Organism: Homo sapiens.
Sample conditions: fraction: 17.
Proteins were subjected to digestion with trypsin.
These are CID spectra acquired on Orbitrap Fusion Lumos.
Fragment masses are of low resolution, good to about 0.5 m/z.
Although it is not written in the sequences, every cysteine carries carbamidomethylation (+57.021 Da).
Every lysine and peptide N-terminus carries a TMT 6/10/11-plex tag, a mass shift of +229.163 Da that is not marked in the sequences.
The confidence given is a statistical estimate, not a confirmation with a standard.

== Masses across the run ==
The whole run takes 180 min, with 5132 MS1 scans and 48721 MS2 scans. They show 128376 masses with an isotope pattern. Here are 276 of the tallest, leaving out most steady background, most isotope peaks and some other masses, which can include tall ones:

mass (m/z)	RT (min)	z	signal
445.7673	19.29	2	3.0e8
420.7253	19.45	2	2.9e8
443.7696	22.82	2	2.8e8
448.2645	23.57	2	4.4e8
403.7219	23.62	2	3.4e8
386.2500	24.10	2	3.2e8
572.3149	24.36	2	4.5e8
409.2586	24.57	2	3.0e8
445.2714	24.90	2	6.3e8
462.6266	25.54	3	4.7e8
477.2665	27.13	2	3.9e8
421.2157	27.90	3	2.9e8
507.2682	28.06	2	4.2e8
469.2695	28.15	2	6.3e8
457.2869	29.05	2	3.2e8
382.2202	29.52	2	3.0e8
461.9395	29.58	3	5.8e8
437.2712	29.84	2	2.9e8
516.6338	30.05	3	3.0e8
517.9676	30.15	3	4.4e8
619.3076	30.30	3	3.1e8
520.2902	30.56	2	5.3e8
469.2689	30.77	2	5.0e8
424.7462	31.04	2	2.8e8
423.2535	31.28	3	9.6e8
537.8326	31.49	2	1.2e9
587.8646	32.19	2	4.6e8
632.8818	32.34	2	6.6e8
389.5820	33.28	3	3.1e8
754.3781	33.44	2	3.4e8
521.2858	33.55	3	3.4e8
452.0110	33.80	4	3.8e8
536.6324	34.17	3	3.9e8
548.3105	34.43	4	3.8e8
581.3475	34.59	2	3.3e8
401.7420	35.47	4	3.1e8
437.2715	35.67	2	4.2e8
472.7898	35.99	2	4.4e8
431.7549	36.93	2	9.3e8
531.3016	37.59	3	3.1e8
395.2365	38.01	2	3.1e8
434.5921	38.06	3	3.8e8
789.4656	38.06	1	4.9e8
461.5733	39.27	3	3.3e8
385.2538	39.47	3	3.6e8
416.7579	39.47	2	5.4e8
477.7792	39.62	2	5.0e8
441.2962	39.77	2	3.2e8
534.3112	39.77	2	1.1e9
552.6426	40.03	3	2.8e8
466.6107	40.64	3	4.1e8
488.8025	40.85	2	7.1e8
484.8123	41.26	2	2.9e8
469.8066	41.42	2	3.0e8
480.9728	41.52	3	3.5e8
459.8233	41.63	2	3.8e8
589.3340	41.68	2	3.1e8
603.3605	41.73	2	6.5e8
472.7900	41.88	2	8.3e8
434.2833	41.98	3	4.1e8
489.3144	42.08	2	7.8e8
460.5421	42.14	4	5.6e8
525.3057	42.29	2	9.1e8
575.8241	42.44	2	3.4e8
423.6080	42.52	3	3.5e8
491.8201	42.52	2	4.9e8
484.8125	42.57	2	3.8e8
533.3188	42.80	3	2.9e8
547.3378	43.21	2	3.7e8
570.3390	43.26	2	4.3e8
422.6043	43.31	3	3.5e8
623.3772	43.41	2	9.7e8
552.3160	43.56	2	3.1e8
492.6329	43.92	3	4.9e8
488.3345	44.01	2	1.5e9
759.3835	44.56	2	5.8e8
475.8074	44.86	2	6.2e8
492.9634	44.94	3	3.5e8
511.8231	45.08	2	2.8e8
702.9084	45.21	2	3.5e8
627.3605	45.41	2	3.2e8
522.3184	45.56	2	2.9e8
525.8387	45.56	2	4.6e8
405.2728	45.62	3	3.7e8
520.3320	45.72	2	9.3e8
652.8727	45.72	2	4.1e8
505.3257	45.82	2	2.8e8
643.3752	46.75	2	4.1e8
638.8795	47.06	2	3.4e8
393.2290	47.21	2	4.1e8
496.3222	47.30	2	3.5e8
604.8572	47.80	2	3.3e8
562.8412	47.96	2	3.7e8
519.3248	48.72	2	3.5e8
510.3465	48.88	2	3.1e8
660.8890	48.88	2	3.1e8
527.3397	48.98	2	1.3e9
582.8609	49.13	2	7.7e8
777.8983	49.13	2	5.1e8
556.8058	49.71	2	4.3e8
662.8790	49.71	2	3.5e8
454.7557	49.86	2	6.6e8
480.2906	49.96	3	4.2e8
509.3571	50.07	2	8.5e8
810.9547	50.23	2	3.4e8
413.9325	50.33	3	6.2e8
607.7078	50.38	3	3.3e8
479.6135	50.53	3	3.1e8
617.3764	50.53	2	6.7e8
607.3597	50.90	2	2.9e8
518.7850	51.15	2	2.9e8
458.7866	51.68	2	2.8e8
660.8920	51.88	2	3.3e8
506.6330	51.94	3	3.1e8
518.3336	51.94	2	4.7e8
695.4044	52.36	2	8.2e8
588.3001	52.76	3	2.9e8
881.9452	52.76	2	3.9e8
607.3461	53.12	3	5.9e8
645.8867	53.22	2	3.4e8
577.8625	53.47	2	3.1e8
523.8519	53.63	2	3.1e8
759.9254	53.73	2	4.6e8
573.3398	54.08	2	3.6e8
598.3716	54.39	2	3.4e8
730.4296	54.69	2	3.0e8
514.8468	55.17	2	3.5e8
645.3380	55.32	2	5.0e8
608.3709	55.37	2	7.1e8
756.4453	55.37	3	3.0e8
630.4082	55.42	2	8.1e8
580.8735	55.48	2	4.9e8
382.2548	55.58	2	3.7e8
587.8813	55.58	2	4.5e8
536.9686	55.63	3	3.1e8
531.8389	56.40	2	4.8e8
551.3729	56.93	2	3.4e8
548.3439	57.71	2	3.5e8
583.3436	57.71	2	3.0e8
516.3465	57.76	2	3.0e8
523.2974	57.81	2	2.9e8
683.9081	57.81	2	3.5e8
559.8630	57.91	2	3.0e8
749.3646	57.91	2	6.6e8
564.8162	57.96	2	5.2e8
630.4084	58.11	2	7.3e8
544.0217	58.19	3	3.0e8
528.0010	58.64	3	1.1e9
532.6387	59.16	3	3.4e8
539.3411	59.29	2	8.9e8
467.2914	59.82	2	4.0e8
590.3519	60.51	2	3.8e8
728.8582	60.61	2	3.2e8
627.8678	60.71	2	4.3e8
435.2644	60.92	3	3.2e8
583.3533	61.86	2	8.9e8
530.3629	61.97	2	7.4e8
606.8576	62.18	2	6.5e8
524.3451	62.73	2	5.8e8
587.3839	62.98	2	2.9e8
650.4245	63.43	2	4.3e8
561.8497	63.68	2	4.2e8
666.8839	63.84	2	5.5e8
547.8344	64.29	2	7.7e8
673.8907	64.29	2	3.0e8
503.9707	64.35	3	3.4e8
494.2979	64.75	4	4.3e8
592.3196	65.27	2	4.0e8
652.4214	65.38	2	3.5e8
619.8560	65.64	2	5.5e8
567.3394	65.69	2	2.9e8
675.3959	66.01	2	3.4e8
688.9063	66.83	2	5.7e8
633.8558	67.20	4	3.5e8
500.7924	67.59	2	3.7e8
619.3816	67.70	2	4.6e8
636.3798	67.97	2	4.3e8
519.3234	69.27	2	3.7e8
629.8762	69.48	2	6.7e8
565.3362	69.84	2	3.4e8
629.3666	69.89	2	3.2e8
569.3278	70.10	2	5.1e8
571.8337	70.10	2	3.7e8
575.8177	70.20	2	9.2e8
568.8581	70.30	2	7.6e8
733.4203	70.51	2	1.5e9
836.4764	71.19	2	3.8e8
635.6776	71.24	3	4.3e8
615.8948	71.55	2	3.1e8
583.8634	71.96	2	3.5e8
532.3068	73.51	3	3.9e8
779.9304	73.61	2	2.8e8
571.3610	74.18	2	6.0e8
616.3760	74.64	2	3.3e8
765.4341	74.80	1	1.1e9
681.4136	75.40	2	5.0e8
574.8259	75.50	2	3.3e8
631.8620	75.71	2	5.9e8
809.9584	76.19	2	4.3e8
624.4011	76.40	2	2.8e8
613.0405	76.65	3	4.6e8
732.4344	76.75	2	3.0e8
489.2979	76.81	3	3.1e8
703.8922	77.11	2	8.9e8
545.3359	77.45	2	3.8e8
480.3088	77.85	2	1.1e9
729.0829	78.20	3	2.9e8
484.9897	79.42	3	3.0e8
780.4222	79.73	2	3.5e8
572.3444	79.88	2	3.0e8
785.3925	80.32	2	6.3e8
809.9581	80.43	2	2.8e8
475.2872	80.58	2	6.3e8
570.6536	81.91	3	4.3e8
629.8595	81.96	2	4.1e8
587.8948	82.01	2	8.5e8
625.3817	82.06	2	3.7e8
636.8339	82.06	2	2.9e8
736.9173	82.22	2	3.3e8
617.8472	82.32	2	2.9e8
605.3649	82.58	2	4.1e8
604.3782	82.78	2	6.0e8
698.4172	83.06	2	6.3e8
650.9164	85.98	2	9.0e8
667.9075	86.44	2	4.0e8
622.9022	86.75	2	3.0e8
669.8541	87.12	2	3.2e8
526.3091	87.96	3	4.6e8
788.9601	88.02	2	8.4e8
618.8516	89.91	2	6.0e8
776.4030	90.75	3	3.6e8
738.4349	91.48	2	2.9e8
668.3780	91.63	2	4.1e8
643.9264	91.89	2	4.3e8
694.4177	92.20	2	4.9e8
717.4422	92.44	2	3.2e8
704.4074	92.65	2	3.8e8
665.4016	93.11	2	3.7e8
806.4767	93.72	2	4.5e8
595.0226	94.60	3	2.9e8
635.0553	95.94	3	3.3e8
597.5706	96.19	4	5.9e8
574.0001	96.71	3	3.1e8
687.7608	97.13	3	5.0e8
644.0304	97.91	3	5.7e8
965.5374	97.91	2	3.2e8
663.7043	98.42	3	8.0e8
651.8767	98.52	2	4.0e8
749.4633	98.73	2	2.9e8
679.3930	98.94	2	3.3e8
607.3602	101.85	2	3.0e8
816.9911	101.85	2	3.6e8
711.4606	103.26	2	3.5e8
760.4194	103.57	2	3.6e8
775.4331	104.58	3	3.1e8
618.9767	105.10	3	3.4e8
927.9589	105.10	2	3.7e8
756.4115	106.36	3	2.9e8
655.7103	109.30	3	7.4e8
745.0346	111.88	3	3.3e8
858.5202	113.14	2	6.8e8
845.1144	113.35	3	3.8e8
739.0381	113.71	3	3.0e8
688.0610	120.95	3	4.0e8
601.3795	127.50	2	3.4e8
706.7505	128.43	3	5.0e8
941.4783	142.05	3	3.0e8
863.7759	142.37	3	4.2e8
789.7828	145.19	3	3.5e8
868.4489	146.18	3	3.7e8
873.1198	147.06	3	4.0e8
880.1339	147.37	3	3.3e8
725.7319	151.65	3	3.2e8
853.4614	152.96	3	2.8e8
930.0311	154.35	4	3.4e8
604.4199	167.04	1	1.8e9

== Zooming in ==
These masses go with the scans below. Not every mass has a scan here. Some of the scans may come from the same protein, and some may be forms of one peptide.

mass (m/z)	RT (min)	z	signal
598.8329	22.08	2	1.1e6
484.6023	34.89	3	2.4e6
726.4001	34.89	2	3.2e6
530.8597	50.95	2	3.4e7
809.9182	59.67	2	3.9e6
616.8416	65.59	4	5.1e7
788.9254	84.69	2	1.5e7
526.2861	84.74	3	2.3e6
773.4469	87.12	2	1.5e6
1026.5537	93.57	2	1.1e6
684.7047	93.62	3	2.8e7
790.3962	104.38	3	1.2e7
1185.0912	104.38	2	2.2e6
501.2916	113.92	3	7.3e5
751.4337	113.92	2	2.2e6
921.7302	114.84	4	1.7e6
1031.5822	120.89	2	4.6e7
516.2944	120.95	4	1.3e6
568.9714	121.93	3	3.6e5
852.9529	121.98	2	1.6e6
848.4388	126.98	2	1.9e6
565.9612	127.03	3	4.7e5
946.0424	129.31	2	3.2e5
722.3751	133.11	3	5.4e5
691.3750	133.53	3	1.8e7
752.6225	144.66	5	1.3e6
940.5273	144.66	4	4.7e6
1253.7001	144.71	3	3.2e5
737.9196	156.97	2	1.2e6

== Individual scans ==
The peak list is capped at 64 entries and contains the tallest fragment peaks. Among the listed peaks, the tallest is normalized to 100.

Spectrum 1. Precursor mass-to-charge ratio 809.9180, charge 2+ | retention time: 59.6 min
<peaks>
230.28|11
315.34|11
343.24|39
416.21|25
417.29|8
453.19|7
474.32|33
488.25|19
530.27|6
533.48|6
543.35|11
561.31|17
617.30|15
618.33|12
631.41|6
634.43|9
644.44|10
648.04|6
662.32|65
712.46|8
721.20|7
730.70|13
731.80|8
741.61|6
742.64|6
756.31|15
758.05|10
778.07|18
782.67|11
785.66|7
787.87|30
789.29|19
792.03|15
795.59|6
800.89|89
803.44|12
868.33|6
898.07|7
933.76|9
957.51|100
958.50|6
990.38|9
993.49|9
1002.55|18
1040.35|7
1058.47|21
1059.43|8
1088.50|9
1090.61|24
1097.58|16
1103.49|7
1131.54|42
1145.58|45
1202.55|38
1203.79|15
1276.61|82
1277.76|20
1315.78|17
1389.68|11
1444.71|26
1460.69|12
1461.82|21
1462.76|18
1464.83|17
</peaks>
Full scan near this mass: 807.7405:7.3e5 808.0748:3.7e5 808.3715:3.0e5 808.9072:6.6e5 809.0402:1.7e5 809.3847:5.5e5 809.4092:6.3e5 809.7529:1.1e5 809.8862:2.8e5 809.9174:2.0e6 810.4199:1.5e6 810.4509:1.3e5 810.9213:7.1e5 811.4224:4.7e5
Best match: IMSTPGGEEAIER (99%)
From: Kinesin-like protein KIF1B (KIF1B, O60333)
Peaks accounted for: a1 = 315.34 | b1 = 343.24 | b2 = 474.32 | y4 = 488.25 | a3 = 533.48 | b3-18 = 543.35 | b3 = 561.31 | y5 = 617.30 | a4 = 634.43 | b4-18 = 644.44 | b4 = 662.32 | precursor-18^2+ = 800.89 | y7 = 803.44 | y9 = 957.51 | y9 isotope = 958.50 | b8 = 1002.55 | y10-18 = 1040.35 | y10 = 1058.47 | y10 isotope = 1059.43 | a9 = 1103.49 | b9 = 1131.54 | y11 = 1145.58 | b10 = 1202.55 | y12 = 1276.61 | y12 isotope = 1277.76 | b11 = 1315.78 | b12 = 1444.71

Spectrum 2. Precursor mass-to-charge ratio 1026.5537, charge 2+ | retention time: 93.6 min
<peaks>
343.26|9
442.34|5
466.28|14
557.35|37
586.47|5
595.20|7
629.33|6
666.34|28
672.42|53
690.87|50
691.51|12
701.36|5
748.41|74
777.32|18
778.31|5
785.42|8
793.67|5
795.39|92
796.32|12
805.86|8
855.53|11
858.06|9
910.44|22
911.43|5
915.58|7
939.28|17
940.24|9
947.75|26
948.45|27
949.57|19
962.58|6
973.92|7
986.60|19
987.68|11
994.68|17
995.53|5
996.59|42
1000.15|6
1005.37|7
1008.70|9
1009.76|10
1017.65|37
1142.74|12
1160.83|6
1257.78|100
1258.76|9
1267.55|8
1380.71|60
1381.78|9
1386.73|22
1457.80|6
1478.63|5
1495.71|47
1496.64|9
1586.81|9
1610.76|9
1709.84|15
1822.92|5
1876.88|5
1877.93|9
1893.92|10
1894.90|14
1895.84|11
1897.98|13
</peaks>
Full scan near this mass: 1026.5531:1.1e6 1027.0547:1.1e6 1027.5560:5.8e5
Best match: IVDDLKDEAEQYR (99%)
From: Splicing factor 3B subunit 1 (SF3B1, O75533)
Peaks accounted for: b1 = 343.26 | b2 = 442.34 | y3 = 466.28 | b3 = 557.35 | y4 = 595.20 | b7^2+ = 629.33 | y5 = 666.34 | b4 = 672.42 | y9^2+ = 690.87 | y10^2+ = 748.41 | y6-18 = 777.32 | b5 = 785.42 | y6 = 795.39 | y6 isotope = 796.32 | y11^2+ = 805.86 | y12^2+ = 855.53 | b11^2+ = 858.06 | y7 = 910.44 | y7 isotope = 911.43 | precursor-18^2+ = 1017.65 | b6 = 1142.74 | b7 = 1257.78 | b7 isotope = 1258.76 | y8 = 1267.55 | y9 = 1380.71 | y9 isotope = 1381.78 | b8 = 1386.73 | b9 = 1457.80 | y10-17 = 1478.63 | y10 = 1495.71 | y10 isotope = 1496.64 | b10 = 1586.81 | y11 = 1610.76 | y12 = 1709.84 | b12 = 1877.93

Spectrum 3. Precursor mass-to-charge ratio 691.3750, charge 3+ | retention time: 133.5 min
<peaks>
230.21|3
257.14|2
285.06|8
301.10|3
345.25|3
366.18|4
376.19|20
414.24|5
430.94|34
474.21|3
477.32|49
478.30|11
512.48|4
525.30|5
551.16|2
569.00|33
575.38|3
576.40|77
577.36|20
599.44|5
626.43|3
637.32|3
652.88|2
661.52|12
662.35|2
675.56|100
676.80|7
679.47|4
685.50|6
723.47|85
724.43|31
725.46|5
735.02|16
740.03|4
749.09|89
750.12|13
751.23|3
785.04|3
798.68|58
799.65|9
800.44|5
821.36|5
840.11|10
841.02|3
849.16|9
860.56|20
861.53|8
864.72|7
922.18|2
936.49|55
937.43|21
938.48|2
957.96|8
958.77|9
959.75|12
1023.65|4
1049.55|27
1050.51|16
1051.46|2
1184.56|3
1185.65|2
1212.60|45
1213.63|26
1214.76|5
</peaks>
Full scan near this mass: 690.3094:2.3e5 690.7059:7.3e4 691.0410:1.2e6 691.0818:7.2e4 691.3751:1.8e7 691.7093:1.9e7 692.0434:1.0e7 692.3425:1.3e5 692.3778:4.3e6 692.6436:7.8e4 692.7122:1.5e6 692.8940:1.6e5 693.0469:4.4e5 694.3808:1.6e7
Best match: DEYLADLYHFVTK (99%)
From: Bargin (BARGIN, Q6ZT62) (or a close relative)
Peaks accounted for: b1 = 345.25 | y1 = 376.19 | y5^2+ = 430.94 | b2 = 474.21 | y2 = 477.32 | y2 isotope = 478.30 | y6^2+ = 512.48 | b7^2+ = 525.30 | y7^2+ = 569.00 | y3 = 576.40 | y3 isotope = 577.36 | y8^2+ = 626.43 | b3 = 637.32 | y9-18^2+ = 652.88 | b9^2+ = 675.56 | y4 = 723.47 | y4 isotope = 724.43 | b10^2+ = 749.09 | b11^2+ = 798.68 | b5 = 821.36 | b12-18^2+ = 840.11 | b12^2+ = 849.16 | y5 = 860.56 | y5 isotope = 861.53 | y12^2+ = 864.72 | b6 = 936.49 | b6 isotope = 937.43 | y6 = 1023.65 | b7 = 1049.55 | b7 isotope = 1050.51 | b8 = 1212.60 | b8 isotope = 1213.63

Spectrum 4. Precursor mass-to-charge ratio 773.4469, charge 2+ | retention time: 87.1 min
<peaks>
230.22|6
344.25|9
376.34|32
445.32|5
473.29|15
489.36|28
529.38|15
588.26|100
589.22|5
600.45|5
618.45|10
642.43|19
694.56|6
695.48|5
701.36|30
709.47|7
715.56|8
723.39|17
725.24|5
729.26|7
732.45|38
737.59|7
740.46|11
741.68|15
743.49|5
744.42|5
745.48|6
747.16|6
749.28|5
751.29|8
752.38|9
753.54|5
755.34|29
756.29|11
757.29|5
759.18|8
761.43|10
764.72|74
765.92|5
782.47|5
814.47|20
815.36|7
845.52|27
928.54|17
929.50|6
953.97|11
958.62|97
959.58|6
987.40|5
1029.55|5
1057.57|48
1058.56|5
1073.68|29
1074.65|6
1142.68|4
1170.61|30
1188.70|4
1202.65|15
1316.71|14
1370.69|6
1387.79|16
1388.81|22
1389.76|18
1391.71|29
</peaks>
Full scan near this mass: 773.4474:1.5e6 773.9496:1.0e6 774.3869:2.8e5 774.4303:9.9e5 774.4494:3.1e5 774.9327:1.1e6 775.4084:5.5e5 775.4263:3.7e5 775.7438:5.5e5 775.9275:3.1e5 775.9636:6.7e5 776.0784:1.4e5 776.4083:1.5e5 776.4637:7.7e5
Best match: NEDLLNEIK (99%)
From: Serine-rich coiled-coil domain-containing protein 2 (CCSER2, Q9H7U1)
Peaks accounted for: b1 = 344.25 | y1 = 376.34 | a2 = 445.32 | b2 = 473.29 | y2 = 489.36 | b3 = 588.26 | b3 isotope = 589.22 | y3-18 = 600.45 | y3 = 618.45 | b4 = 701.36 | y4 = 732.45 | precursor-18^2+ = 764.72 | b5 = 814.47 | b5 isotope = 815.36 | y5 = 845.52 | b6 = 928.54 | b6 isotope = 929.50 | y6 = 958.62 | y6 isotope = 959.58 | a7 = 1029.55 | b7 = 1057.57 | b7 isotope = 1058.56 | y7 = 1073.68 | y7 isotope = 1074.65 | a8 = 1142.68 | b8 = 1170.61 | y8 = 1202.65

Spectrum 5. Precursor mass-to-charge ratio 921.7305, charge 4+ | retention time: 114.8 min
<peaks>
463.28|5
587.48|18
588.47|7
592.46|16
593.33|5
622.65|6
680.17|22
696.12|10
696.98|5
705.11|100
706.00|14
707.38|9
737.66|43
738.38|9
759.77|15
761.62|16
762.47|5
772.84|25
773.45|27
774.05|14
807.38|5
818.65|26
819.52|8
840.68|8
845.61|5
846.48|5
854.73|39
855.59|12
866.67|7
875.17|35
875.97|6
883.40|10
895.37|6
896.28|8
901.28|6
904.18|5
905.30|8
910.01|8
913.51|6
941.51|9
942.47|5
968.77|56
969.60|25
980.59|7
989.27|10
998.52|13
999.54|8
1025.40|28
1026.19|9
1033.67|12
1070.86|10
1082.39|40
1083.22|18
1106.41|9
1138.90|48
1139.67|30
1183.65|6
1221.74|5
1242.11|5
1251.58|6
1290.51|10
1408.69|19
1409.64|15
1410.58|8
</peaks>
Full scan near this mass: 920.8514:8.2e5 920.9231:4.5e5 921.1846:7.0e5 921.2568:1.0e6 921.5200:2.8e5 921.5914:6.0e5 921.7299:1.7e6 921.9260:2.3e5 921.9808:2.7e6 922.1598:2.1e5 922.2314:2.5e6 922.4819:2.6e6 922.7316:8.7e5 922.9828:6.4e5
Best match: KPPMMSIDDAYEVLNLPQGQGPHDESK (99%)
From: DnaJ homolog subfamily C member 13 (DNAJC13, O75165)
Peaks accounted for: y2 = 463.28 | b1 = 587.48 | b1 isotope = 588.47 | y3 = 592.46 | y3 isotope = 593.33 | b7^2+ = 622.65 | b8^2+ = 680.17 | y11^2+ = 705.11 | y4 = 707.38 | b9^2+ = 737.66 | y12^2+ = 761.62 | b10^2+ = 772.84 | y13^2+ = 818.65 | b11^2+ = 854.73 | y14^2+ = 875.17 | y6 = 941.51 | y6 isotope = 942.47 | b13^2+ or y24^3+ = 968.77 | y16^2+ = 989.27 | y7 = 998.52 | y7 isotope = 999.54 | b14^2+ = 1025.40 | y17^2+ = 1070.86 | b15^2+ = 1082.39 | y18^2+ = 1106.41 | b16^2+ = 1138.90 | y9 = 1183.65 | y11 = 1408.69 | y11 isotope = 1409.64

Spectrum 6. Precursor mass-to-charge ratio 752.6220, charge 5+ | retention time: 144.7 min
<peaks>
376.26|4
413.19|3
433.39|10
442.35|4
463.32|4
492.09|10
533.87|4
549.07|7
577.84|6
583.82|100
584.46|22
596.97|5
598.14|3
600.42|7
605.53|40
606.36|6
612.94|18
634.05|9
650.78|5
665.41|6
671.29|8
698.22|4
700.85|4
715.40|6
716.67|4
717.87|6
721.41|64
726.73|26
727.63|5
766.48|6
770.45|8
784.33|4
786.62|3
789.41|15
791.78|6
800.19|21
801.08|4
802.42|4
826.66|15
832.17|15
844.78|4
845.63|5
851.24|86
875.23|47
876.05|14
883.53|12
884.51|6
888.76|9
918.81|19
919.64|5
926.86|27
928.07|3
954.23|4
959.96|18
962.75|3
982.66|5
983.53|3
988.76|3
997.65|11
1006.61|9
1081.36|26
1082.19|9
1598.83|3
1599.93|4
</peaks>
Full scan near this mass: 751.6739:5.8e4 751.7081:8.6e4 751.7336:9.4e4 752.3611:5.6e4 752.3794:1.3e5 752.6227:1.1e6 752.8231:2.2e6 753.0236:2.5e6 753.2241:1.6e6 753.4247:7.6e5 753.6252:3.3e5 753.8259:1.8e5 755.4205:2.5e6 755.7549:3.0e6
Best match: LAADPSVVNLGQGFPDISPPTYVKEELSK (99%)
From: Kynurenine--oxoglutarate transaminase 3 (KYAT3, Q6YP21)
Peaks accounted for: y1 = 376.26 | y2 = 463.32 | b8^2+ = 492.09 | b4 = 600.42 | b10^2+ = 605.53 | b11^2+ = 634.05 | y15^3+ = 721.41 | b6-18 = 766.48 | y16^3+ = 770.45 | b6 = 784.33 | y17^3+ = 789.41 | b14^2+ = 800.19 | y10^2+ = 826.66 | y18^3+ = 832.17 | y19^3+ = 851.24 | y11^2+ = 875.23 | b7 = 883.53 | b7 isotope = 884.51 | y20^3+ = 888.76 | y12^2+ = 918.81 | y21^3+ = 926.86 | y22^3+ = 959.96 | b17^2+ = 962.75 | b8 = 982.66 | b8 isotope = 983.53 | y15^2+ = 1081.36 | b14 = 1598.83 | b14 isotope = 1599.93

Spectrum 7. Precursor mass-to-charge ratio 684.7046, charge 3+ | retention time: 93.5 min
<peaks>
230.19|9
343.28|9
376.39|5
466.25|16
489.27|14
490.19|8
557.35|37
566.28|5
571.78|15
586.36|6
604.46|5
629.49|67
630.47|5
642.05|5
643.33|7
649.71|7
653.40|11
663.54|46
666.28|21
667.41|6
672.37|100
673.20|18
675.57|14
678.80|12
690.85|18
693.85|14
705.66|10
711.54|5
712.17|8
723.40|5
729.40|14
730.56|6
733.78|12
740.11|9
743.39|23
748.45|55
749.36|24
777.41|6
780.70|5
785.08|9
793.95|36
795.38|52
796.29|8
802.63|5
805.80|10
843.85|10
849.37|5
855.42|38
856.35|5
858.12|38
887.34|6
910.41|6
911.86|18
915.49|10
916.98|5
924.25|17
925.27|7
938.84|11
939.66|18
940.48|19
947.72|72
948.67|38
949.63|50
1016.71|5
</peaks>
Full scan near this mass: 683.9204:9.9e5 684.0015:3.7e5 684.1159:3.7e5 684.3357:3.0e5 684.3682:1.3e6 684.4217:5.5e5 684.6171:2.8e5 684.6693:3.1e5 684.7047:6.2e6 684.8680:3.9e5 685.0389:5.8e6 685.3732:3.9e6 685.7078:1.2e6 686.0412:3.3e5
Same neutral mass as scan 2, in a different charge state and at about the same time. Recurring here: that scan's y3, y5, y6, y7, y9^2+, y10^2+, y11^2+ and y12^2+.
Best match: IVDDLKDEAEQYR (99%)
From: Splicing factor 3B subunit 1 (SF3B1, O75533)
Peaks accounted for: b1 = 343.28 | y3 = 466.25 | b3 = 557.35 | b6^2+ = 571.78 | b7^2+ = 629.49 | y5 = 666.28 | y5 isotope = 667.41 | b4 = 672.37 | b4 isotope = 673.20 | precursor-18^3+ = 678.80 | y9^2+ = 690.85 | b8^2+ = 693.85 | b9^2+ = 729.40 | y10^2+ = 748.45 | y6-18 = 777.41 | b10-18^2+ = 785.08 | b10^2+ = 793.95 | y6 = 795.38 | y6 isotope = 796.29 | y11^2+ = 805.80 | y12^2+ = 855.42 | b11^2+ = 858.12 | y7 = 910.41 | b12^2+ = 939.66

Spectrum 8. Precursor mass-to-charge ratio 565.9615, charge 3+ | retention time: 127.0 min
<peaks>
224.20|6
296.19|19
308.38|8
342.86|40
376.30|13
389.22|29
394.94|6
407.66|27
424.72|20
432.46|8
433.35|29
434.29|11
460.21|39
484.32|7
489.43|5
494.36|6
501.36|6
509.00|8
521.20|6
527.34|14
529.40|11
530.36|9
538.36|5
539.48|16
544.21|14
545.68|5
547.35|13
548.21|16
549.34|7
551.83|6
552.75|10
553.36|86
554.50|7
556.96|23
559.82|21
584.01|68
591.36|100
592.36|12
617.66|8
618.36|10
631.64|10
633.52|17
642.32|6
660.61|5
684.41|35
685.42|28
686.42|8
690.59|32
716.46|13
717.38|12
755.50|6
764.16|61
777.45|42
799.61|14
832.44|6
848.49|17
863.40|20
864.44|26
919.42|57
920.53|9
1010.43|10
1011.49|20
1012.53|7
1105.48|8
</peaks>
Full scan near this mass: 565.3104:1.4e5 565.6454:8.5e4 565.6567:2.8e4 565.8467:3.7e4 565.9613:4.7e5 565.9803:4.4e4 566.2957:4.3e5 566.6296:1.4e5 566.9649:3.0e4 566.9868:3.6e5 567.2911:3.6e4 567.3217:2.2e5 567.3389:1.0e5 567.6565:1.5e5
Best match: GFDLDAAWPTFAR (99%)
From: FYVE and coiled-coil domain-containing protein 1 (FYCO1, Q9BQS8)
Peaks accounted for: y5^2+ = 296.19 | y3-17 = 376.30 | y6^2+ = 389.22 | y7^2+ or b6^2+ = 424.72 | y8^2+ or b7^2+ = 460.21 | y4 = 494.36 | b3 = 549.34 | b8^2+ = 553.36 | y5 = 591.36 | y5 isotope = 592.36 | y6 or b5 = 777.45 | y7 or b6 = 848.49 | y8 or b7 = 919.42 | b8 = 1105.48

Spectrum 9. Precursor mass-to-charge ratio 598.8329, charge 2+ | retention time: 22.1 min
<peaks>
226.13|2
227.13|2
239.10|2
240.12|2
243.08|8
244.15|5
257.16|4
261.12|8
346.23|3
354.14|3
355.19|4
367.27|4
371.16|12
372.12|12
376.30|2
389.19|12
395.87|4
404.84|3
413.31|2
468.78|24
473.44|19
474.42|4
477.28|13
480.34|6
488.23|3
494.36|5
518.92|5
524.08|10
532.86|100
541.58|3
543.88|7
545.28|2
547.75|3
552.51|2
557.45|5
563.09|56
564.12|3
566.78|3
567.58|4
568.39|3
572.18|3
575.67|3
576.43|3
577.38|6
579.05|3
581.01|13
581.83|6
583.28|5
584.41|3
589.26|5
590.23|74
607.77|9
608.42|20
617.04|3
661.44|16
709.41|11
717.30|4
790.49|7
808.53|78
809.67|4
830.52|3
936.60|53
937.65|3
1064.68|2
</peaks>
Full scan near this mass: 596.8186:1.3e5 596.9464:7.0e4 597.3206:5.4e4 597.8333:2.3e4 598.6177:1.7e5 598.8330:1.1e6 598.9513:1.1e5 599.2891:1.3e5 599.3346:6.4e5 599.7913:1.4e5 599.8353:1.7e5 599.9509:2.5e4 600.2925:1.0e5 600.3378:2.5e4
Best match: HLQTVQQN (99%)
From: Kynurenine--oxoglutarate transaminase 3 (KYAT3, Q6YP21)
Peaks accounted for: y2-18 = 243.08 | y2 = 261.12 | b1 = 367.27 | y3-18 = 371.16 | y3-17 = 372.12 | y3 = 389.19 | b6^2+ = 468.78 | b2 = 480.34 | y4 = 488.23 | b7^2+ = 532.86 | y5 = 589.26 | precursor-18^2+ = 590.23 | b3 = 608.42 | b4 = 709.41 | y6 = 717.30 | b5-18 = 790.49 | b5 = 808.53 | b5 isotope = 809.67 | y7 = 830.52 | b6 = 936.60 | b6 isotope = 937.65 | b7 = 1064.68

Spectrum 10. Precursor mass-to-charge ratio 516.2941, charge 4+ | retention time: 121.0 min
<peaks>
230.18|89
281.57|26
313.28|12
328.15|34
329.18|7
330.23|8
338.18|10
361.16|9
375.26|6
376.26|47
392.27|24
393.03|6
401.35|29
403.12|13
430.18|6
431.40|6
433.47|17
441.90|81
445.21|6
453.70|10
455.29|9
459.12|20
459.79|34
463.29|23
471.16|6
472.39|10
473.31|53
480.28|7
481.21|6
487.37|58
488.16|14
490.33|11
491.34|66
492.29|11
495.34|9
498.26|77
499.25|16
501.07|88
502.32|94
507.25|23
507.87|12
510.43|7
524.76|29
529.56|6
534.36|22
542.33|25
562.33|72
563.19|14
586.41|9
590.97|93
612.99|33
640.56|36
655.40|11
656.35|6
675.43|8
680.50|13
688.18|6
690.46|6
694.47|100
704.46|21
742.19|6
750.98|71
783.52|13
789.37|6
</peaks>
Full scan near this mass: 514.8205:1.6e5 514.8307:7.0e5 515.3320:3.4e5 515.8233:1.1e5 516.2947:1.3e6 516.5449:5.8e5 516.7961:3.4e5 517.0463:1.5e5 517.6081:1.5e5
Best match: SPAGLQVLNDYLADK (99%)
From: Elongation factor 1-beta (EEF1B2, P24534)
Peaks accounted for: y4^2+ = 338.18 | y1 = 376.26 | b7^2+ = 441.90 | y2 = 491.34 | y2 isotope = 492.29 | b8^2+ = 498.26 | y7^2+ = 534.36 | b4 = 542.33 | y3 = 562.33 | y3 isotope = 563.19 | y8^2+ = 590.97 | b10^2+ = 612.99 | y9^2+ = 640.56 | b5 = 655.40 | b5 isotope = 656.35 | y4 = 675.43 | b11^2+ = 694.47 | y10^2+ = 704.46 | b12^2+ = 750.98 | b6 = 783.52 | y12^2+ = 789.37

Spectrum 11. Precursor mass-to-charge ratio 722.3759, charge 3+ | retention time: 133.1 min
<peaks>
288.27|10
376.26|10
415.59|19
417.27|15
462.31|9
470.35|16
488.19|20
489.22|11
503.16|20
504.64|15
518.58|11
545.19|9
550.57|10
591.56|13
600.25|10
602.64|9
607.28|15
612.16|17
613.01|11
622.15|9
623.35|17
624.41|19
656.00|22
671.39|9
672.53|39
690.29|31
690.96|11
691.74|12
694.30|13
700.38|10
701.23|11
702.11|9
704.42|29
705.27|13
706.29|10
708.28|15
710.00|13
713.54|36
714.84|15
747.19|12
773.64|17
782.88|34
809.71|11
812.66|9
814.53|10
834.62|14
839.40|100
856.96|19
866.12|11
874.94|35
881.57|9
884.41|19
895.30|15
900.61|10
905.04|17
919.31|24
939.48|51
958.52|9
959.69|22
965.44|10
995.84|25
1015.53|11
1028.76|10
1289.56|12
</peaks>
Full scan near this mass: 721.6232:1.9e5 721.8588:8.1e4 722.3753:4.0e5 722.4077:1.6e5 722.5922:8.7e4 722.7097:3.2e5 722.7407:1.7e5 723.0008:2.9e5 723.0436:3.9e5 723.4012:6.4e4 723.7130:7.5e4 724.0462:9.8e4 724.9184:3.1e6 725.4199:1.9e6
Best match: LTDLASQMAEM[+15.9949]QLAELR (90%)
From: SPATS2-like protein (SPATS2L, Q9NUQ6)
Peaks accounted for: y2 = 288.27 | y3 = 417.27 | y4-18 = 470.35 | y4 = 488.19 | y8^2+ = 503.16 | b4 = 672.53 | b11-18^2+ = 710.00 | b12^2+ = 782.88 | b13^2+ = 839.40 | b14-18^2+ = 866.12 | b14^2+ = 874.94 | b15^2+ = 939.48 | b7 = 958.52 | b10 = 1289.56

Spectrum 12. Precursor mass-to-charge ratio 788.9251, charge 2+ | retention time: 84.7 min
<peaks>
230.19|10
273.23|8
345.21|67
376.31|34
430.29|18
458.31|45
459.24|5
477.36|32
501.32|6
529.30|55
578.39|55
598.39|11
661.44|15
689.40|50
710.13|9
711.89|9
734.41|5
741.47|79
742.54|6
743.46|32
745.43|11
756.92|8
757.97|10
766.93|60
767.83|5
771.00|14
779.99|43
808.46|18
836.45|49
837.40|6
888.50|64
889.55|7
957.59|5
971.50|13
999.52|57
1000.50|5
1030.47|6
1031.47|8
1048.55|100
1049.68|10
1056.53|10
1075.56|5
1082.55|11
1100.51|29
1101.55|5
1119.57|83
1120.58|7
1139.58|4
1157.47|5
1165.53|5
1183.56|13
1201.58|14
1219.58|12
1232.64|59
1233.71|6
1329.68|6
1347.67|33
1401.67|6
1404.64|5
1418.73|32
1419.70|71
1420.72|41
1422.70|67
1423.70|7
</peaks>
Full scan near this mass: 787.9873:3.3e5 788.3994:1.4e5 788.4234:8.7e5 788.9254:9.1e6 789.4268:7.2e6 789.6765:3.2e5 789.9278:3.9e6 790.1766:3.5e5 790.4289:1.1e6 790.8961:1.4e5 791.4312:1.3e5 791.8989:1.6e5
Best match: DLACFYTTK (99%)
From: DnaJ homolog subfamily C member 13 (DNAJC13, O75165)
Peaks accounted for: b1 = 345.21 | y1 = 376.31 | a2 = 430.29 | b2 = 458.31 | y2 = 477.36 | a3 = 501.32 | b3 = 529.30 | y3 = 578.39 | a4 = 661.44 | b4 = 689.40 | y4 = 741.47 | y4 isotope = 742.54 | precursor-18^2+ = 779.99 | a5 = 808.46 | b5 = 836.45 | b5 isotope = 837.40 | y5 = 888.50 | y5 isotope = 889.55 | a6 = 971.50 | b6 = 999.52 | b6 isotope = 1000.50 | y6-18 = 1030.47 | y6-17 = 1031.47 | y6 = 1048.55 | y6 isotope = 1049.68 | b7-18 = 1082.55 | b7 = 1100.51 | y7 = 1119.57 | y7 isotope = 1120.58 | b8-18 = 1183.56 | b8 = 1201.58 | y8 = 1232.64 | y8 isotope = 1233.71

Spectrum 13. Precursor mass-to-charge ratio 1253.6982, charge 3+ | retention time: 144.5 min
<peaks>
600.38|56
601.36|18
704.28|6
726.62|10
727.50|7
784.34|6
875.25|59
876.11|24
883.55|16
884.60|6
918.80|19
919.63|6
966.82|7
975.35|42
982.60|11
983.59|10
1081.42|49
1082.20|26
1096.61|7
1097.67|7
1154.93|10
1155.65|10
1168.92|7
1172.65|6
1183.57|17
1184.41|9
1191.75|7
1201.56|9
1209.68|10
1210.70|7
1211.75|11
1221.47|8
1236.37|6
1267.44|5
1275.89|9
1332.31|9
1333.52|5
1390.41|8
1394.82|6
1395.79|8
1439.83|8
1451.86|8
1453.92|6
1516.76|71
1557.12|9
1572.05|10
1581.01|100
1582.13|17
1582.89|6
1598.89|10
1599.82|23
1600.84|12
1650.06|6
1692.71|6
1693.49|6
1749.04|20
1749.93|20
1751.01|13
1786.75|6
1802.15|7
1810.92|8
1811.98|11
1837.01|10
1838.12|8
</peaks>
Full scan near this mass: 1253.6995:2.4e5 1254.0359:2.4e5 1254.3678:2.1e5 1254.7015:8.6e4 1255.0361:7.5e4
The same neutral mass as scan 6, in a different charge state and at about the same time. The peaks in common include scan 6's b4, b6, b7, b8, b14, y11^2+, y12^2+ and y15^2+.
Best match: LAADPSVVNLGQGFPDISPPTYVKEELSK (99%)
From: Kynurenine--oxoglutarate transaminase 3 (KYAT3, Q6YP21)
Peaks accounted for: b4 = 600.38 | b4 isotope = 601.36 | b13^2+ = 726.62 | b6 = 784.34 | y11^2+ = 875.25 | b7 = 883.55 | b7 isotope = 884.60 | y12^2+ = 918.80 | y13^2+ = 975.35 | b8 = 982.60 | y15^2+ = 1081.42 | b9 = 1096.61 | y16^2+ = 1154.93 | y17^2+ = 1183.57 | b10 = 1209.68 | b10 isotope = 1210.70 | y19^2+ or b23-18^2+ = 1275.89 | y20^2+ = 1332.31 | b12 = 1394.82 | b13 = 1451.86 | y8 = 1453.92 | b14 = 1598.89 | b28^2+ = 1692.71 | y11 = 1749.04 | y11 isotope = 1749.93 | b16 = 1810.92 | b16 isotope = 1811.98

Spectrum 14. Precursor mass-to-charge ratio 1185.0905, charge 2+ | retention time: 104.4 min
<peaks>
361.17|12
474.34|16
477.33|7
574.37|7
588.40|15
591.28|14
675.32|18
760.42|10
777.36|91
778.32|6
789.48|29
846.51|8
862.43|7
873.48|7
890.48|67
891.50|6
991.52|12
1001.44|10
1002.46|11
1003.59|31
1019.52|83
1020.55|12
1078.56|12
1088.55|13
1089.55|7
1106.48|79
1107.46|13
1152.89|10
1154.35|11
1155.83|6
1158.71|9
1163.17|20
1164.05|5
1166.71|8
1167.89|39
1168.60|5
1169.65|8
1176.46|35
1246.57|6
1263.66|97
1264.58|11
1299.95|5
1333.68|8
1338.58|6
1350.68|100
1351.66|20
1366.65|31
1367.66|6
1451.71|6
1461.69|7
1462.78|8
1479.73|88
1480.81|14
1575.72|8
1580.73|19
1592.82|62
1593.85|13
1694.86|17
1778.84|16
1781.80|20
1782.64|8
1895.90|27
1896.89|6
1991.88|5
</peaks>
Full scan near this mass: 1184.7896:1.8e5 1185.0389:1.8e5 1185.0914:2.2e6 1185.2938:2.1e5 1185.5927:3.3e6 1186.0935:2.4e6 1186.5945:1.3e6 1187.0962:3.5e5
Best match: MLNSNTESPYLIWNNSTR (99%)
From: DnaJ homolog subfamily C member 13 (DNAJC13, O75165)
Peaks accounted for: b1 = 361.17 | b2 = 474.34 | y4 = 477.33 | y5-17 = 574.37 | b3 = 588.40 | y5 = 591.28 | b4 = 675.32 | y6-17 = 760.42 | y6 = 777.36 | y6 isotope = 778.32 | b5 = 789.48 | a6 = 862.43 | b6-17 = 873.48 | y7 or b6 = 890.48 | a7 = 991.52 | b7-18 = 1001.44 | b7-17 = 1002.46 | y8 = 1003.59 | b7 = 1019.52 | b7 isotope = 1020.55 | a8 = 1078.56 | b8-18 = 1088.55 | b8 = 1106.48 | b8 isotope = 1107.46 | y9 = 1166.71 | precursor-18^2+ = 1176.46 | y10-17 = 1246.57 | y10 = 1263.66 | y10 isotope = 1264.58 | y11-17 = 1333.68 | a10 = 1338.58 | y11 = 1350.68 | y11 isotope = 1351.66 | b10 = 1366.65 | b10 isotope = 1367.66 | a11 = 1451.71 | y12 = 1479.73 | y12 isotope = 1480.81 | b12-17 = 1575.72 | y13 = 1580.73 | b12 = 1592.82 | b12 isotope = 1593.85 | y14 = 1694.86 | b13 = 1778.84 | y15 = 1781.80 | y15 isotope = 1782.64 | y16 = 1895.90 | y16 isotope = 1896.89 | y17-17 = 1991.88

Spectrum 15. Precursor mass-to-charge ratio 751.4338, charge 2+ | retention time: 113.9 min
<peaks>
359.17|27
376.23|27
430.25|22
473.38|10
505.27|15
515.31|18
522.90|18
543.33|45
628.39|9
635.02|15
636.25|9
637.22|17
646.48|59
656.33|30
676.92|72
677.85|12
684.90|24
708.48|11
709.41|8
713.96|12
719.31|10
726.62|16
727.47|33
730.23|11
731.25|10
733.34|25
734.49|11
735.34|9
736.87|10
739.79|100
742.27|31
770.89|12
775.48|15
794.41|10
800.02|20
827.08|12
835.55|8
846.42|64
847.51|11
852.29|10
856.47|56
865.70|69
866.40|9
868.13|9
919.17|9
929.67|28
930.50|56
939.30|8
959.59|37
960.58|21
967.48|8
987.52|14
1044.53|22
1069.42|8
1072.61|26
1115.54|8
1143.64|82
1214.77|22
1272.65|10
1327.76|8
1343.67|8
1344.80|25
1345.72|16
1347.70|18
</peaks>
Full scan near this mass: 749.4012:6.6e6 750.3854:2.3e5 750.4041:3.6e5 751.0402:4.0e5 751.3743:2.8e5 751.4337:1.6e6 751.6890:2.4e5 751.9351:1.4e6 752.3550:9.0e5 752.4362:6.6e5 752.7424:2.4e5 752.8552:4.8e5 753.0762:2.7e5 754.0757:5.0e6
Best match: EALLAEMGVAIR (99%)
From: Kinesin-like protein KIF1B (KIF1B, O60333)
Peaks accounted for: b1 or y3 = 359.17 | b2 = 430.25 | y5 or a3 = 515.31 | b3 = 543.33 | a4 = 628.39 | y6 = 646.48 | b4 = 656.33 | b5 = 727.47 | precursor-18^2+ = 742.27 | y7 = 775.48 | y8 = 846.42 | y8 isotope = 847.51 | b6 = 856.47 | y9 = 959.59 | y9 isotope = 960.58 | b7 = 987.52 | b8 = 1044.53 | y10 = 1072.61 | y11 = 1143.64 | b10 = 1214.77 | b11 = 1327.76

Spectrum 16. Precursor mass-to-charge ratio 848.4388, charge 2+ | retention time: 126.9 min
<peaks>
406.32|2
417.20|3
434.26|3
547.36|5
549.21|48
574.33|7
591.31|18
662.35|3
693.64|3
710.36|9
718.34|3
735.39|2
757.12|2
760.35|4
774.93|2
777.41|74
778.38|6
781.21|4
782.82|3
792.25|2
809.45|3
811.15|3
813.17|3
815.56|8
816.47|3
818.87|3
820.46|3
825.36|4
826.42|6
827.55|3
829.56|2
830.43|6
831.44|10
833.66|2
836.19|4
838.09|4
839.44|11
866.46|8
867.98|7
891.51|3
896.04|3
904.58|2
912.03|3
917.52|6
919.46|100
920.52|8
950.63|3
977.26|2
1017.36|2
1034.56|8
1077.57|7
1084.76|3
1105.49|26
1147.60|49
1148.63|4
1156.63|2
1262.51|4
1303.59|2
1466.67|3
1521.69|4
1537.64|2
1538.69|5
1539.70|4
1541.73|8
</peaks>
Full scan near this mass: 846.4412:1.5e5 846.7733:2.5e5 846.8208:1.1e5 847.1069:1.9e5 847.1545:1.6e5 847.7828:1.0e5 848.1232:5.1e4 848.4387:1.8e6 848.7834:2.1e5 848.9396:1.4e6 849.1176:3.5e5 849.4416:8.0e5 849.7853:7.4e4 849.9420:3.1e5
The same neutral mass as scan 8, at another charge and at about the same time. The peaks in common include that scan's b3, b8 and y5.
Best match: GFDLDAAWPTFAR (99%)
From: FYVE and coiled-coil domain-containing protein 1 (FYCO1, Q9BQS8)
Peaks accounted for: a2 = 406.32 | b2 = 434.26 | b3 = 549.21 | y5 = 591.31 | b4 = 662.35 | y6 or b5 = 777.41 | a6 = 820.46 | y7-17 = 831.44 | precursor-18^2+ = 839.44 | a7 = 891.51 | y8 = 919.46 | y8 isotope = 920.52 | y9 = 1034.56 | a8 = 1077.57 | b8 = 1105.49 | y10 = 1147.60 | y10 isotope = 1148.63 | y11 = 1262.51 | b10 = 1303.59 | b12 = 1521.69

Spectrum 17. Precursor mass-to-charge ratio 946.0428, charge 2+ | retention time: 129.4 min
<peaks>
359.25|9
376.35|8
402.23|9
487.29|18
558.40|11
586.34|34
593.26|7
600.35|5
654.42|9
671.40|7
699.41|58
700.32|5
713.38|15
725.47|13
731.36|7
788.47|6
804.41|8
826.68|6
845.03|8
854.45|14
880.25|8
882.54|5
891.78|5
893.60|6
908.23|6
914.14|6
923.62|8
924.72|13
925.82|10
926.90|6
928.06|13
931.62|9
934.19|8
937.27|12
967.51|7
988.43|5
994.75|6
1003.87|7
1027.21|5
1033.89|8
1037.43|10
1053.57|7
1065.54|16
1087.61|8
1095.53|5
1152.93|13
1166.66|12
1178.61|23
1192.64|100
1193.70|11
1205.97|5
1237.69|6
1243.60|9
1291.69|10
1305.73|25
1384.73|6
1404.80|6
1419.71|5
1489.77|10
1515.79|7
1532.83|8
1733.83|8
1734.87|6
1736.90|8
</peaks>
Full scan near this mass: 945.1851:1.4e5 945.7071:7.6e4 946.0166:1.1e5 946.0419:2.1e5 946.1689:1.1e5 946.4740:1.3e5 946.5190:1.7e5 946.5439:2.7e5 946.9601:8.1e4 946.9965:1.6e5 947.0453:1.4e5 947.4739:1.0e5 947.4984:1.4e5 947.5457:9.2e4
Best match: EQVLPQLEAFMK (99%)
From: UPF0415 protein C7orf25 (C7orf25, Q9BPX7)
Peaks accounted for: b1 = 359.25 | y1 = 376.35 | b2 = 487.29 | a3 = 558.40 | b3 = 586.34 | y3 = 654.42 | a4 = 671.40 | b4 = 699.41 | b4 isotope = 700.32 | y4 = 725.47 | y5 = 854.45 | precursor-18^2+ = 937.27 | y6 = 967.51 | y7 = 1095.53 | b8 = 1166.66 | y8 = 1192.64 | y8 isotope = 1193.70 | b9 = 1237.69 | y9 = 1305.73 | b10 = 1384.73 | y10 = 1404.80 | b11 = 1515.79 | y11 = 1532.83

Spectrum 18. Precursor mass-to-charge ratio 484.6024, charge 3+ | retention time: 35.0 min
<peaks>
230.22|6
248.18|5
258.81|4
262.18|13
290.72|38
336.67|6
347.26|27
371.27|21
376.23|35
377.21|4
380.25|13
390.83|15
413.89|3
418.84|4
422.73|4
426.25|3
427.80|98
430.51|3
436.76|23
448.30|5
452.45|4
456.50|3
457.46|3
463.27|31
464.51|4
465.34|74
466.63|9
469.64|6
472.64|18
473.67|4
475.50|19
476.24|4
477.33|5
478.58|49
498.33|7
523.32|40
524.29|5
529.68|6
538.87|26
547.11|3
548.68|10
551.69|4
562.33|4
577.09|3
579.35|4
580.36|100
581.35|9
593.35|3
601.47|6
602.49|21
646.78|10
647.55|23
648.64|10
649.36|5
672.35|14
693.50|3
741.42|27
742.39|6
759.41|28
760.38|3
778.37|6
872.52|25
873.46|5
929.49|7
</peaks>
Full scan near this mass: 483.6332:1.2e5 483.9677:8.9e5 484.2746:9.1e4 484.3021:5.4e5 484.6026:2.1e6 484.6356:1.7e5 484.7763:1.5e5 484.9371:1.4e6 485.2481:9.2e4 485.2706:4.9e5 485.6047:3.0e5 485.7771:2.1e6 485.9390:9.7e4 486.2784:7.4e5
Best match: NQEASLGM[+15.9949]K (99%)
From: SPATS2-like protein (SPATS2L, Q9NUQ6)
Peaks accounted for: y2^2+ = 262.18 | y3^2+ = 290.72 | b4^2+ = 336.67 | y4^2+ = 347.26 | b5-18^2+ = 371.27 | y1 = 376.23 | y1 isotope = 377.21 | b5^2+ = 380.25 | y5^2+ = 390.83 | y6^2+ = 426.25 | b6-18^2+ = 427.80 | b6^2+ = 436.76 | b7^2+ = 465.34 | precursor-18^3+ = 478.58 | y2 = 523.32 | y2 isotope = 524.29 | b8^2+ = 538.87 | y3-18 = 562.33 | y3 = 580.36 | y3 isotope = 581.35 | b3 = 601.47 | b4 = 672.35 | y4 = 693.50 | b5-18 = 741.42 | b5 = 759.41 | b5 isotope = 760.38 | b6 = 872.52 | b6 isotope = 873.46 | b7 = 929.49

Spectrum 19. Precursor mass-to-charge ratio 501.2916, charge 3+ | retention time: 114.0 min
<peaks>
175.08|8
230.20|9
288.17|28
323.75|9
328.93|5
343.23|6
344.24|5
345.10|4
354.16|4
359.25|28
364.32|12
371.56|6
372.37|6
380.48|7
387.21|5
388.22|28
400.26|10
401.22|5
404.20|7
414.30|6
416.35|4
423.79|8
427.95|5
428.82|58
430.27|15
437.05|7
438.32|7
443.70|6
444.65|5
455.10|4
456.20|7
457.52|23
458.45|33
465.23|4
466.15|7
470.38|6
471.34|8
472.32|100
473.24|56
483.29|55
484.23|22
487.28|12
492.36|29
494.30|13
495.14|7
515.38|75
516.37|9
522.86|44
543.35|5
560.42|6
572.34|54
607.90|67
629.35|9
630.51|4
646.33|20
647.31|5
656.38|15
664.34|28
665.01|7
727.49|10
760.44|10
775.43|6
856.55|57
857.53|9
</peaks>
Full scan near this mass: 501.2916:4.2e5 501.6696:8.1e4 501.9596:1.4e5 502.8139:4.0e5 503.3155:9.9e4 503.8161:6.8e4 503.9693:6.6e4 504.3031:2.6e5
The same neutral mass as scan 15, at another charge and at about the same time. The peaks in common include that scan's b2, b3, b4, b5, b6, y6 and y7.
Best match: EALLAEMGVAIR (99%)
From: Kinesin-like protein KIF1B (KIF1B, O60333)
Peaks accounted for: y1 = 175.08 | y2 = 288.17 | y6^2+ = 323.75 | y3 or b1 = 359.25 | b5^2+ = 364.32 | y7^2+ = 388.22 | y8^2+ = 423.79 | b6^2+ = 428.82 | b2 = 430.27 | y4 = 458.45 | y9-18^2+ = 471.34 | b7^2+ = 494.30 | y5 = 515.38 | y5 isotope = 516.37 | b8^2+ = 522.86 | b3 = 543.35 | y11^2+ or b9^2+ = 572.34 | b10^2+ = 607.90 | y6-17 = 629.35 | y6-17 isotope = 630.51 | y6 = 646.33 | y6 isotope = 647.31 | b4 = 656.38 | b11^2+ = 664.34 | b5 = 727.49 | y7 = 775.43 | b6 = 856.55 | b6 isotope = 857.53

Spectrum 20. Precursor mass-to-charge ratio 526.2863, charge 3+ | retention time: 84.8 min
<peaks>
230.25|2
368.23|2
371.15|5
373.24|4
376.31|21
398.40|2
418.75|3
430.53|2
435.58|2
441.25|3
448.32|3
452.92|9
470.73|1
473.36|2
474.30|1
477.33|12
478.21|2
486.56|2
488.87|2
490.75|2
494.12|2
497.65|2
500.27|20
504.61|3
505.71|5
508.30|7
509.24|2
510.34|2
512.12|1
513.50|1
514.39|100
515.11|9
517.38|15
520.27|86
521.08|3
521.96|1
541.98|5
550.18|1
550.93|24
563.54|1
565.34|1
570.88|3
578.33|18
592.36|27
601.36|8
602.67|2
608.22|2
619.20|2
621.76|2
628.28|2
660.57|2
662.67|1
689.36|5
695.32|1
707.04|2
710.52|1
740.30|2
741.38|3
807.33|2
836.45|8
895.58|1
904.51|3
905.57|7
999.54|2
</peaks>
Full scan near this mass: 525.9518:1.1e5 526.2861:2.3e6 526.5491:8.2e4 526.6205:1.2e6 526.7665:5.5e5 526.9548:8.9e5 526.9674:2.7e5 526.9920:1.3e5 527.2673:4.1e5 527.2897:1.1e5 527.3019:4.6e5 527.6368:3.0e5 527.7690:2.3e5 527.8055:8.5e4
Same neutral mass as scan 12, at another charge and at about the same time. The peaks in common include that scan's b4, b5, b6, y1, y2, y3 and y4.
Best match: DLACFYTTK (99%)
From: DnaJ homolog subfamily C member 13 (DNAJC13, O75165)
Peaks accounted for: y4^2+ = 371.15 | y1 = 376.31 | b5^2+ = 418.75 | y2 = 477.33 | y2 isotope = 478.21 | b6^2+ = 500.27 | precursor-18^3+ = 520.27 | b7^2+ = 550.93 | y3 = 578.33 | b8-18^2+ = 592.36 | b8^2+ = 601.36 | b4 = 689.36 | y4 = 741.38 | b5 = 836.45 | b6 = 999.54

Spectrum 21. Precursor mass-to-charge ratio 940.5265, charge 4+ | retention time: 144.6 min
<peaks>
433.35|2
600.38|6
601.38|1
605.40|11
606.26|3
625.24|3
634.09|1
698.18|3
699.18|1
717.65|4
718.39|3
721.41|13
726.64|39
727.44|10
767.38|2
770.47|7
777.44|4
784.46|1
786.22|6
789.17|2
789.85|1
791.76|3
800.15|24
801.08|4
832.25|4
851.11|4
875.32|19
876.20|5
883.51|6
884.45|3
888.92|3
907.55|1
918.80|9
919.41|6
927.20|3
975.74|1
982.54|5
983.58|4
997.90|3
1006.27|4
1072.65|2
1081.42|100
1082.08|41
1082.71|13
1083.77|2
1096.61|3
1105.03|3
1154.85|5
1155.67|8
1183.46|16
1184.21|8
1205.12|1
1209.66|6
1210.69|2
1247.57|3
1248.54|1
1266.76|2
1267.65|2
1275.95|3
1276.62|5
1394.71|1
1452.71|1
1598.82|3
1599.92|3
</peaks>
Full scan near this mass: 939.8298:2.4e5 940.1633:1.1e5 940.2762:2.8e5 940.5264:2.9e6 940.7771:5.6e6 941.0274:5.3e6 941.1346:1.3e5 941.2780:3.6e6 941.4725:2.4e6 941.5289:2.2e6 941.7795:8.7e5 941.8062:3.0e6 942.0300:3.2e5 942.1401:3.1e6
Same neutral mass as scan 6, in a different charge state and at about the same time. The peaks in common include that scan's b8, b10^2+, b14, b14^2+, y11^2+, y12^2+, y15^2+ and y15^3+.
Best match: LAADPSVVNLGQGFPDISPPTYVKEELSK (90%)
From: Kynurenine--oxoglutarate transaminase 3 (KYAT3, Q6YP21)
Peaks accounted for: b4 = 600.38 | b4 isotope = 601.38 | b10^2+ = 605.40 | y15^3+ = 721.41 | b13^2+ = 726.64 | b6 = 784.46 | b14^2+ = 800.15 | y11^2+ = 875.32 | b7 = 883.51 | b7 isotope = 884.45 | y12^2+ = 918.80 | b8 = 982.54 | b8 isotope = 983.58 | b18^2+ = 1006.27 | y15^2+ = 1081.42 | b9 = 1096.61 | y16^2+ = 1154.85 | y17^2+ = 1183.46 | b10 = 1209.66 | b10 isotope = 1210.69 | b14 = 1598.82 | b14 isotope = 1599.92

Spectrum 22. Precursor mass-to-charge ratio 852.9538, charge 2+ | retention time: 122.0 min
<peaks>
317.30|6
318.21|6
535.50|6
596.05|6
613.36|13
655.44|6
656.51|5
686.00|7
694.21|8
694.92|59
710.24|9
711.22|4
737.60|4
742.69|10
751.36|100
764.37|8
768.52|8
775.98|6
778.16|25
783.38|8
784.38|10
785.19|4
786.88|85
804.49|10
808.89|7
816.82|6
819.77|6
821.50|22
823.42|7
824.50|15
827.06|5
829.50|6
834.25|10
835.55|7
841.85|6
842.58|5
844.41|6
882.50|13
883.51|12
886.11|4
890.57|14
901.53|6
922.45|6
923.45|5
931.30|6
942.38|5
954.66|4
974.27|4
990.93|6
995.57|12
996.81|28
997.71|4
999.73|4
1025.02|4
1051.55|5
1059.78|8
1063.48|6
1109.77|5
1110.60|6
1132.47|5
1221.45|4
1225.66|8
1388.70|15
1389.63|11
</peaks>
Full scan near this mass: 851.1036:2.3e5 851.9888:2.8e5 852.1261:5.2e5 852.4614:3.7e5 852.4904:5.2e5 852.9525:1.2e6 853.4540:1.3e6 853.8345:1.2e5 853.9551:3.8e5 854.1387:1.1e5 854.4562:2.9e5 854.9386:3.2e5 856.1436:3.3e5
Against scan 10, the neutral mass is about 357.25 Da lighter. The peaks in common include that scan's b5 and b6. Moved by the same mass: that scan's y4 to 318.21 (y3 here).
Best match: SPAGLQVLNDYLAD (90%)
From: Elongation factor 1-beta (EEF1B2, P24534)
Peaks accounted for: b1 = 317.30 | y3 = 318.21 | b5 = 655.44 | y6 = 710.24 | y6 isotope = 711.22 | b6 = 783.38 | y7 = 823.42 | b7 = 882.50 | y8 = 922.45 | b8 = 995.57 | b9 = 1109.77 | y13 = 1388.70 | y13 isotope = 1389.63

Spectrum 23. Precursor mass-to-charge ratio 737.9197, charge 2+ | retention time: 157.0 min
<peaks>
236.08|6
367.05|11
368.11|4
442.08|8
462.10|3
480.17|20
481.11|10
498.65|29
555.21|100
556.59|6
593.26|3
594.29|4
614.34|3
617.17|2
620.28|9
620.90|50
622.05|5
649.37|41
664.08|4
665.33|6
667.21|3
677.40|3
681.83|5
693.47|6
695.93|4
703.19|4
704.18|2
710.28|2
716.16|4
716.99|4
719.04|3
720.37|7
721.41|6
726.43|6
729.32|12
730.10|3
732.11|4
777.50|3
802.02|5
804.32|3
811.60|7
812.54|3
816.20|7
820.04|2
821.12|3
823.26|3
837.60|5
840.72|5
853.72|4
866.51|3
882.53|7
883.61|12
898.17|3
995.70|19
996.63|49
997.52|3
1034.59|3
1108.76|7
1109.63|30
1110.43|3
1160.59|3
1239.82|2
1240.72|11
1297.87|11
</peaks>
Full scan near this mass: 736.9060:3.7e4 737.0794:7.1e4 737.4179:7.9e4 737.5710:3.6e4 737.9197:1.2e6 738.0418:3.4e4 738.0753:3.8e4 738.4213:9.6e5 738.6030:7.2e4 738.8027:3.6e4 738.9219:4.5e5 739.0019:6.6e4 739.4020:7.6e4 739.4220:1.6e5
Best match: IVQQIAILMGC (90%)
From: Splicing factor 3B subunit 1 (SF3B1, O75533)
Peaks accounted for: y2 = 236.08 | y3 = 367.05 | y3 isotope = 368.11 | y4-18 = 462.10 | y4 = 480.17 | y5 = 593.26 | y7 = 777.50 | b5 = 811.60 | b5 isotope = 812.54 | b6 = 882.53 | b7 = 995.70 | b8 = 1108.76 | b9 = 1239.82

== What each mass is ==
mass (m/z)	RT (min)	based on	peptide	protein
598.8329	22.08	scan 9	HLQTVQQN	KYAT3
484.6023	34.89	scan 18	NQEASLGM[+15.9949]K	SPATS2L
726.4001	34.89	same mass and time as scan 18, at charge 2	NQEASLGM[+15.9949]K	SPATS2L
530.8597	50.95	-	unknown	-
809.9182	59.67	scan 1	IMSTPGGEEAIER	KIF1B
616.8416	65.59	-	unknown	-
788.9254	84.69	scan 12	DLACFYTTK	DNAJC13
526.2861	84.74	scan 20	DLACFYTTK	DNAJC13
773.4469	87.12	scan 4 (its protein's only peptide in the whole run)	NEDLLNEIK	CCSER2 (rests on one peptide)
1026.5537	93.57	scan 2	IVDDLKDEAEQYR	SF3B1
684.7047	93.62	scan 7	IVDDLKDEAEQYR	SF3B1
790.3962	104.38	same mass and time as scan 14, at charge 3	MLNSNTESPYLIWNNSTR	DNAJC13
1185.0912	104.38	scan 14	MLNSNTESPYLIWNNSTR	DNAJC13
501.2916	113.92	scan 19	EALLAEMGVAIR	KIF1B
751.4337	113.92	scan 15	EALLAEMGVAIR	KIF1B
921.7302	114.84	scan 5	KPPMMSIDDAYEVLNLPQGQGPHDESK	DNAJC13
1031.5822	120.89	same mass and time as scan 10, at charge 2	SPAGLQVLNDYLADK	EEF1B2
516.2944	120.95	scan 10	SPAGLQVLNDYLADK	EEF1B2
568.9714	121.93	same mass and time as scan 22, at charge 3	SPAGLQVLNDYLAD	EEF1B2
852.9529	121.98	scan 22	SPAGLQVLNDYLAD	EEF1B2
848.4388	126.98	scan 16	GFDLDAAWPTFAR	FYCO1
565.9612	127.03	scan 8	GFDLDAAWPTFAR	FYCO1
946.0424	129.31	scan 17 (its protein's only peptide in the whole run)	EQVLPQLEAFMK	C7orf25 (rests on one peptide)
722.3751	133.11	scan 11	LTDLASQMAEM[+15.9949]QLAELR	SPATS2L
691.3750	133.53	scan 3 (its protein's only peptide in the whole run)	DEYLADLYHFVTK	BARGIN (or a close relative) (rests on one peptide)
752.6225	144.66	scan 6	LAADPSVVNLGQGFPDISPPTYVKEELSK	KYAT3
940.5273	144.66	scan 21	LAADPSVVNLGQGFPDISPPTYVKEELSK	KYAT3
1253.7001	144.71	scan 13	LAADPSVVNLGQGFPDISPPTYVKEELSK	KYAT3
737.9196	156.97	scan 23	IVQQIAILMGC	SF3B1

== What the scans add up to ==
- Scans 1, 15 and 19: 2 peptides of Kinesin-like protein KIF1B (KIF1B, O60333). These scans cover residues 464-476 and 506-517 of its 1816 residues.
- Scans 2, 7 and 23: 2 peptides of Splicing factor 3B subunit 1 (SF3B1, O75533). These scans cover residues 667-677 and 853-865 of its 1304 residues.
- Scans 5, 12, 14 and 20: 3 peptides of DnaJ homolog subfamily C member 13 (DNAJC13, O75165). These scans cover residues 9-17, 1293-1319 and 1632-1649 of its 2243 residues.
- Scans 6, 9, 13 and 21: 2 peptides of Kynurenine--oxoglutarate transaminase 3 (KYAT3, Q6YP21). These scans cover residues 59-87 and 301-308 of its 454 residues.
- Scans 10 and 22: 2 peptides of Elongation factor 1-beta (EEF1B2, P24534). These scans cover residues 8-22 of its 225 residues.
- Scans 11 and 18: 2 peptides of SPATS2-like protein (SPATS2L, Q9NUQ6). These scans cover residues 299-315 and 489-497 of its 558 residues.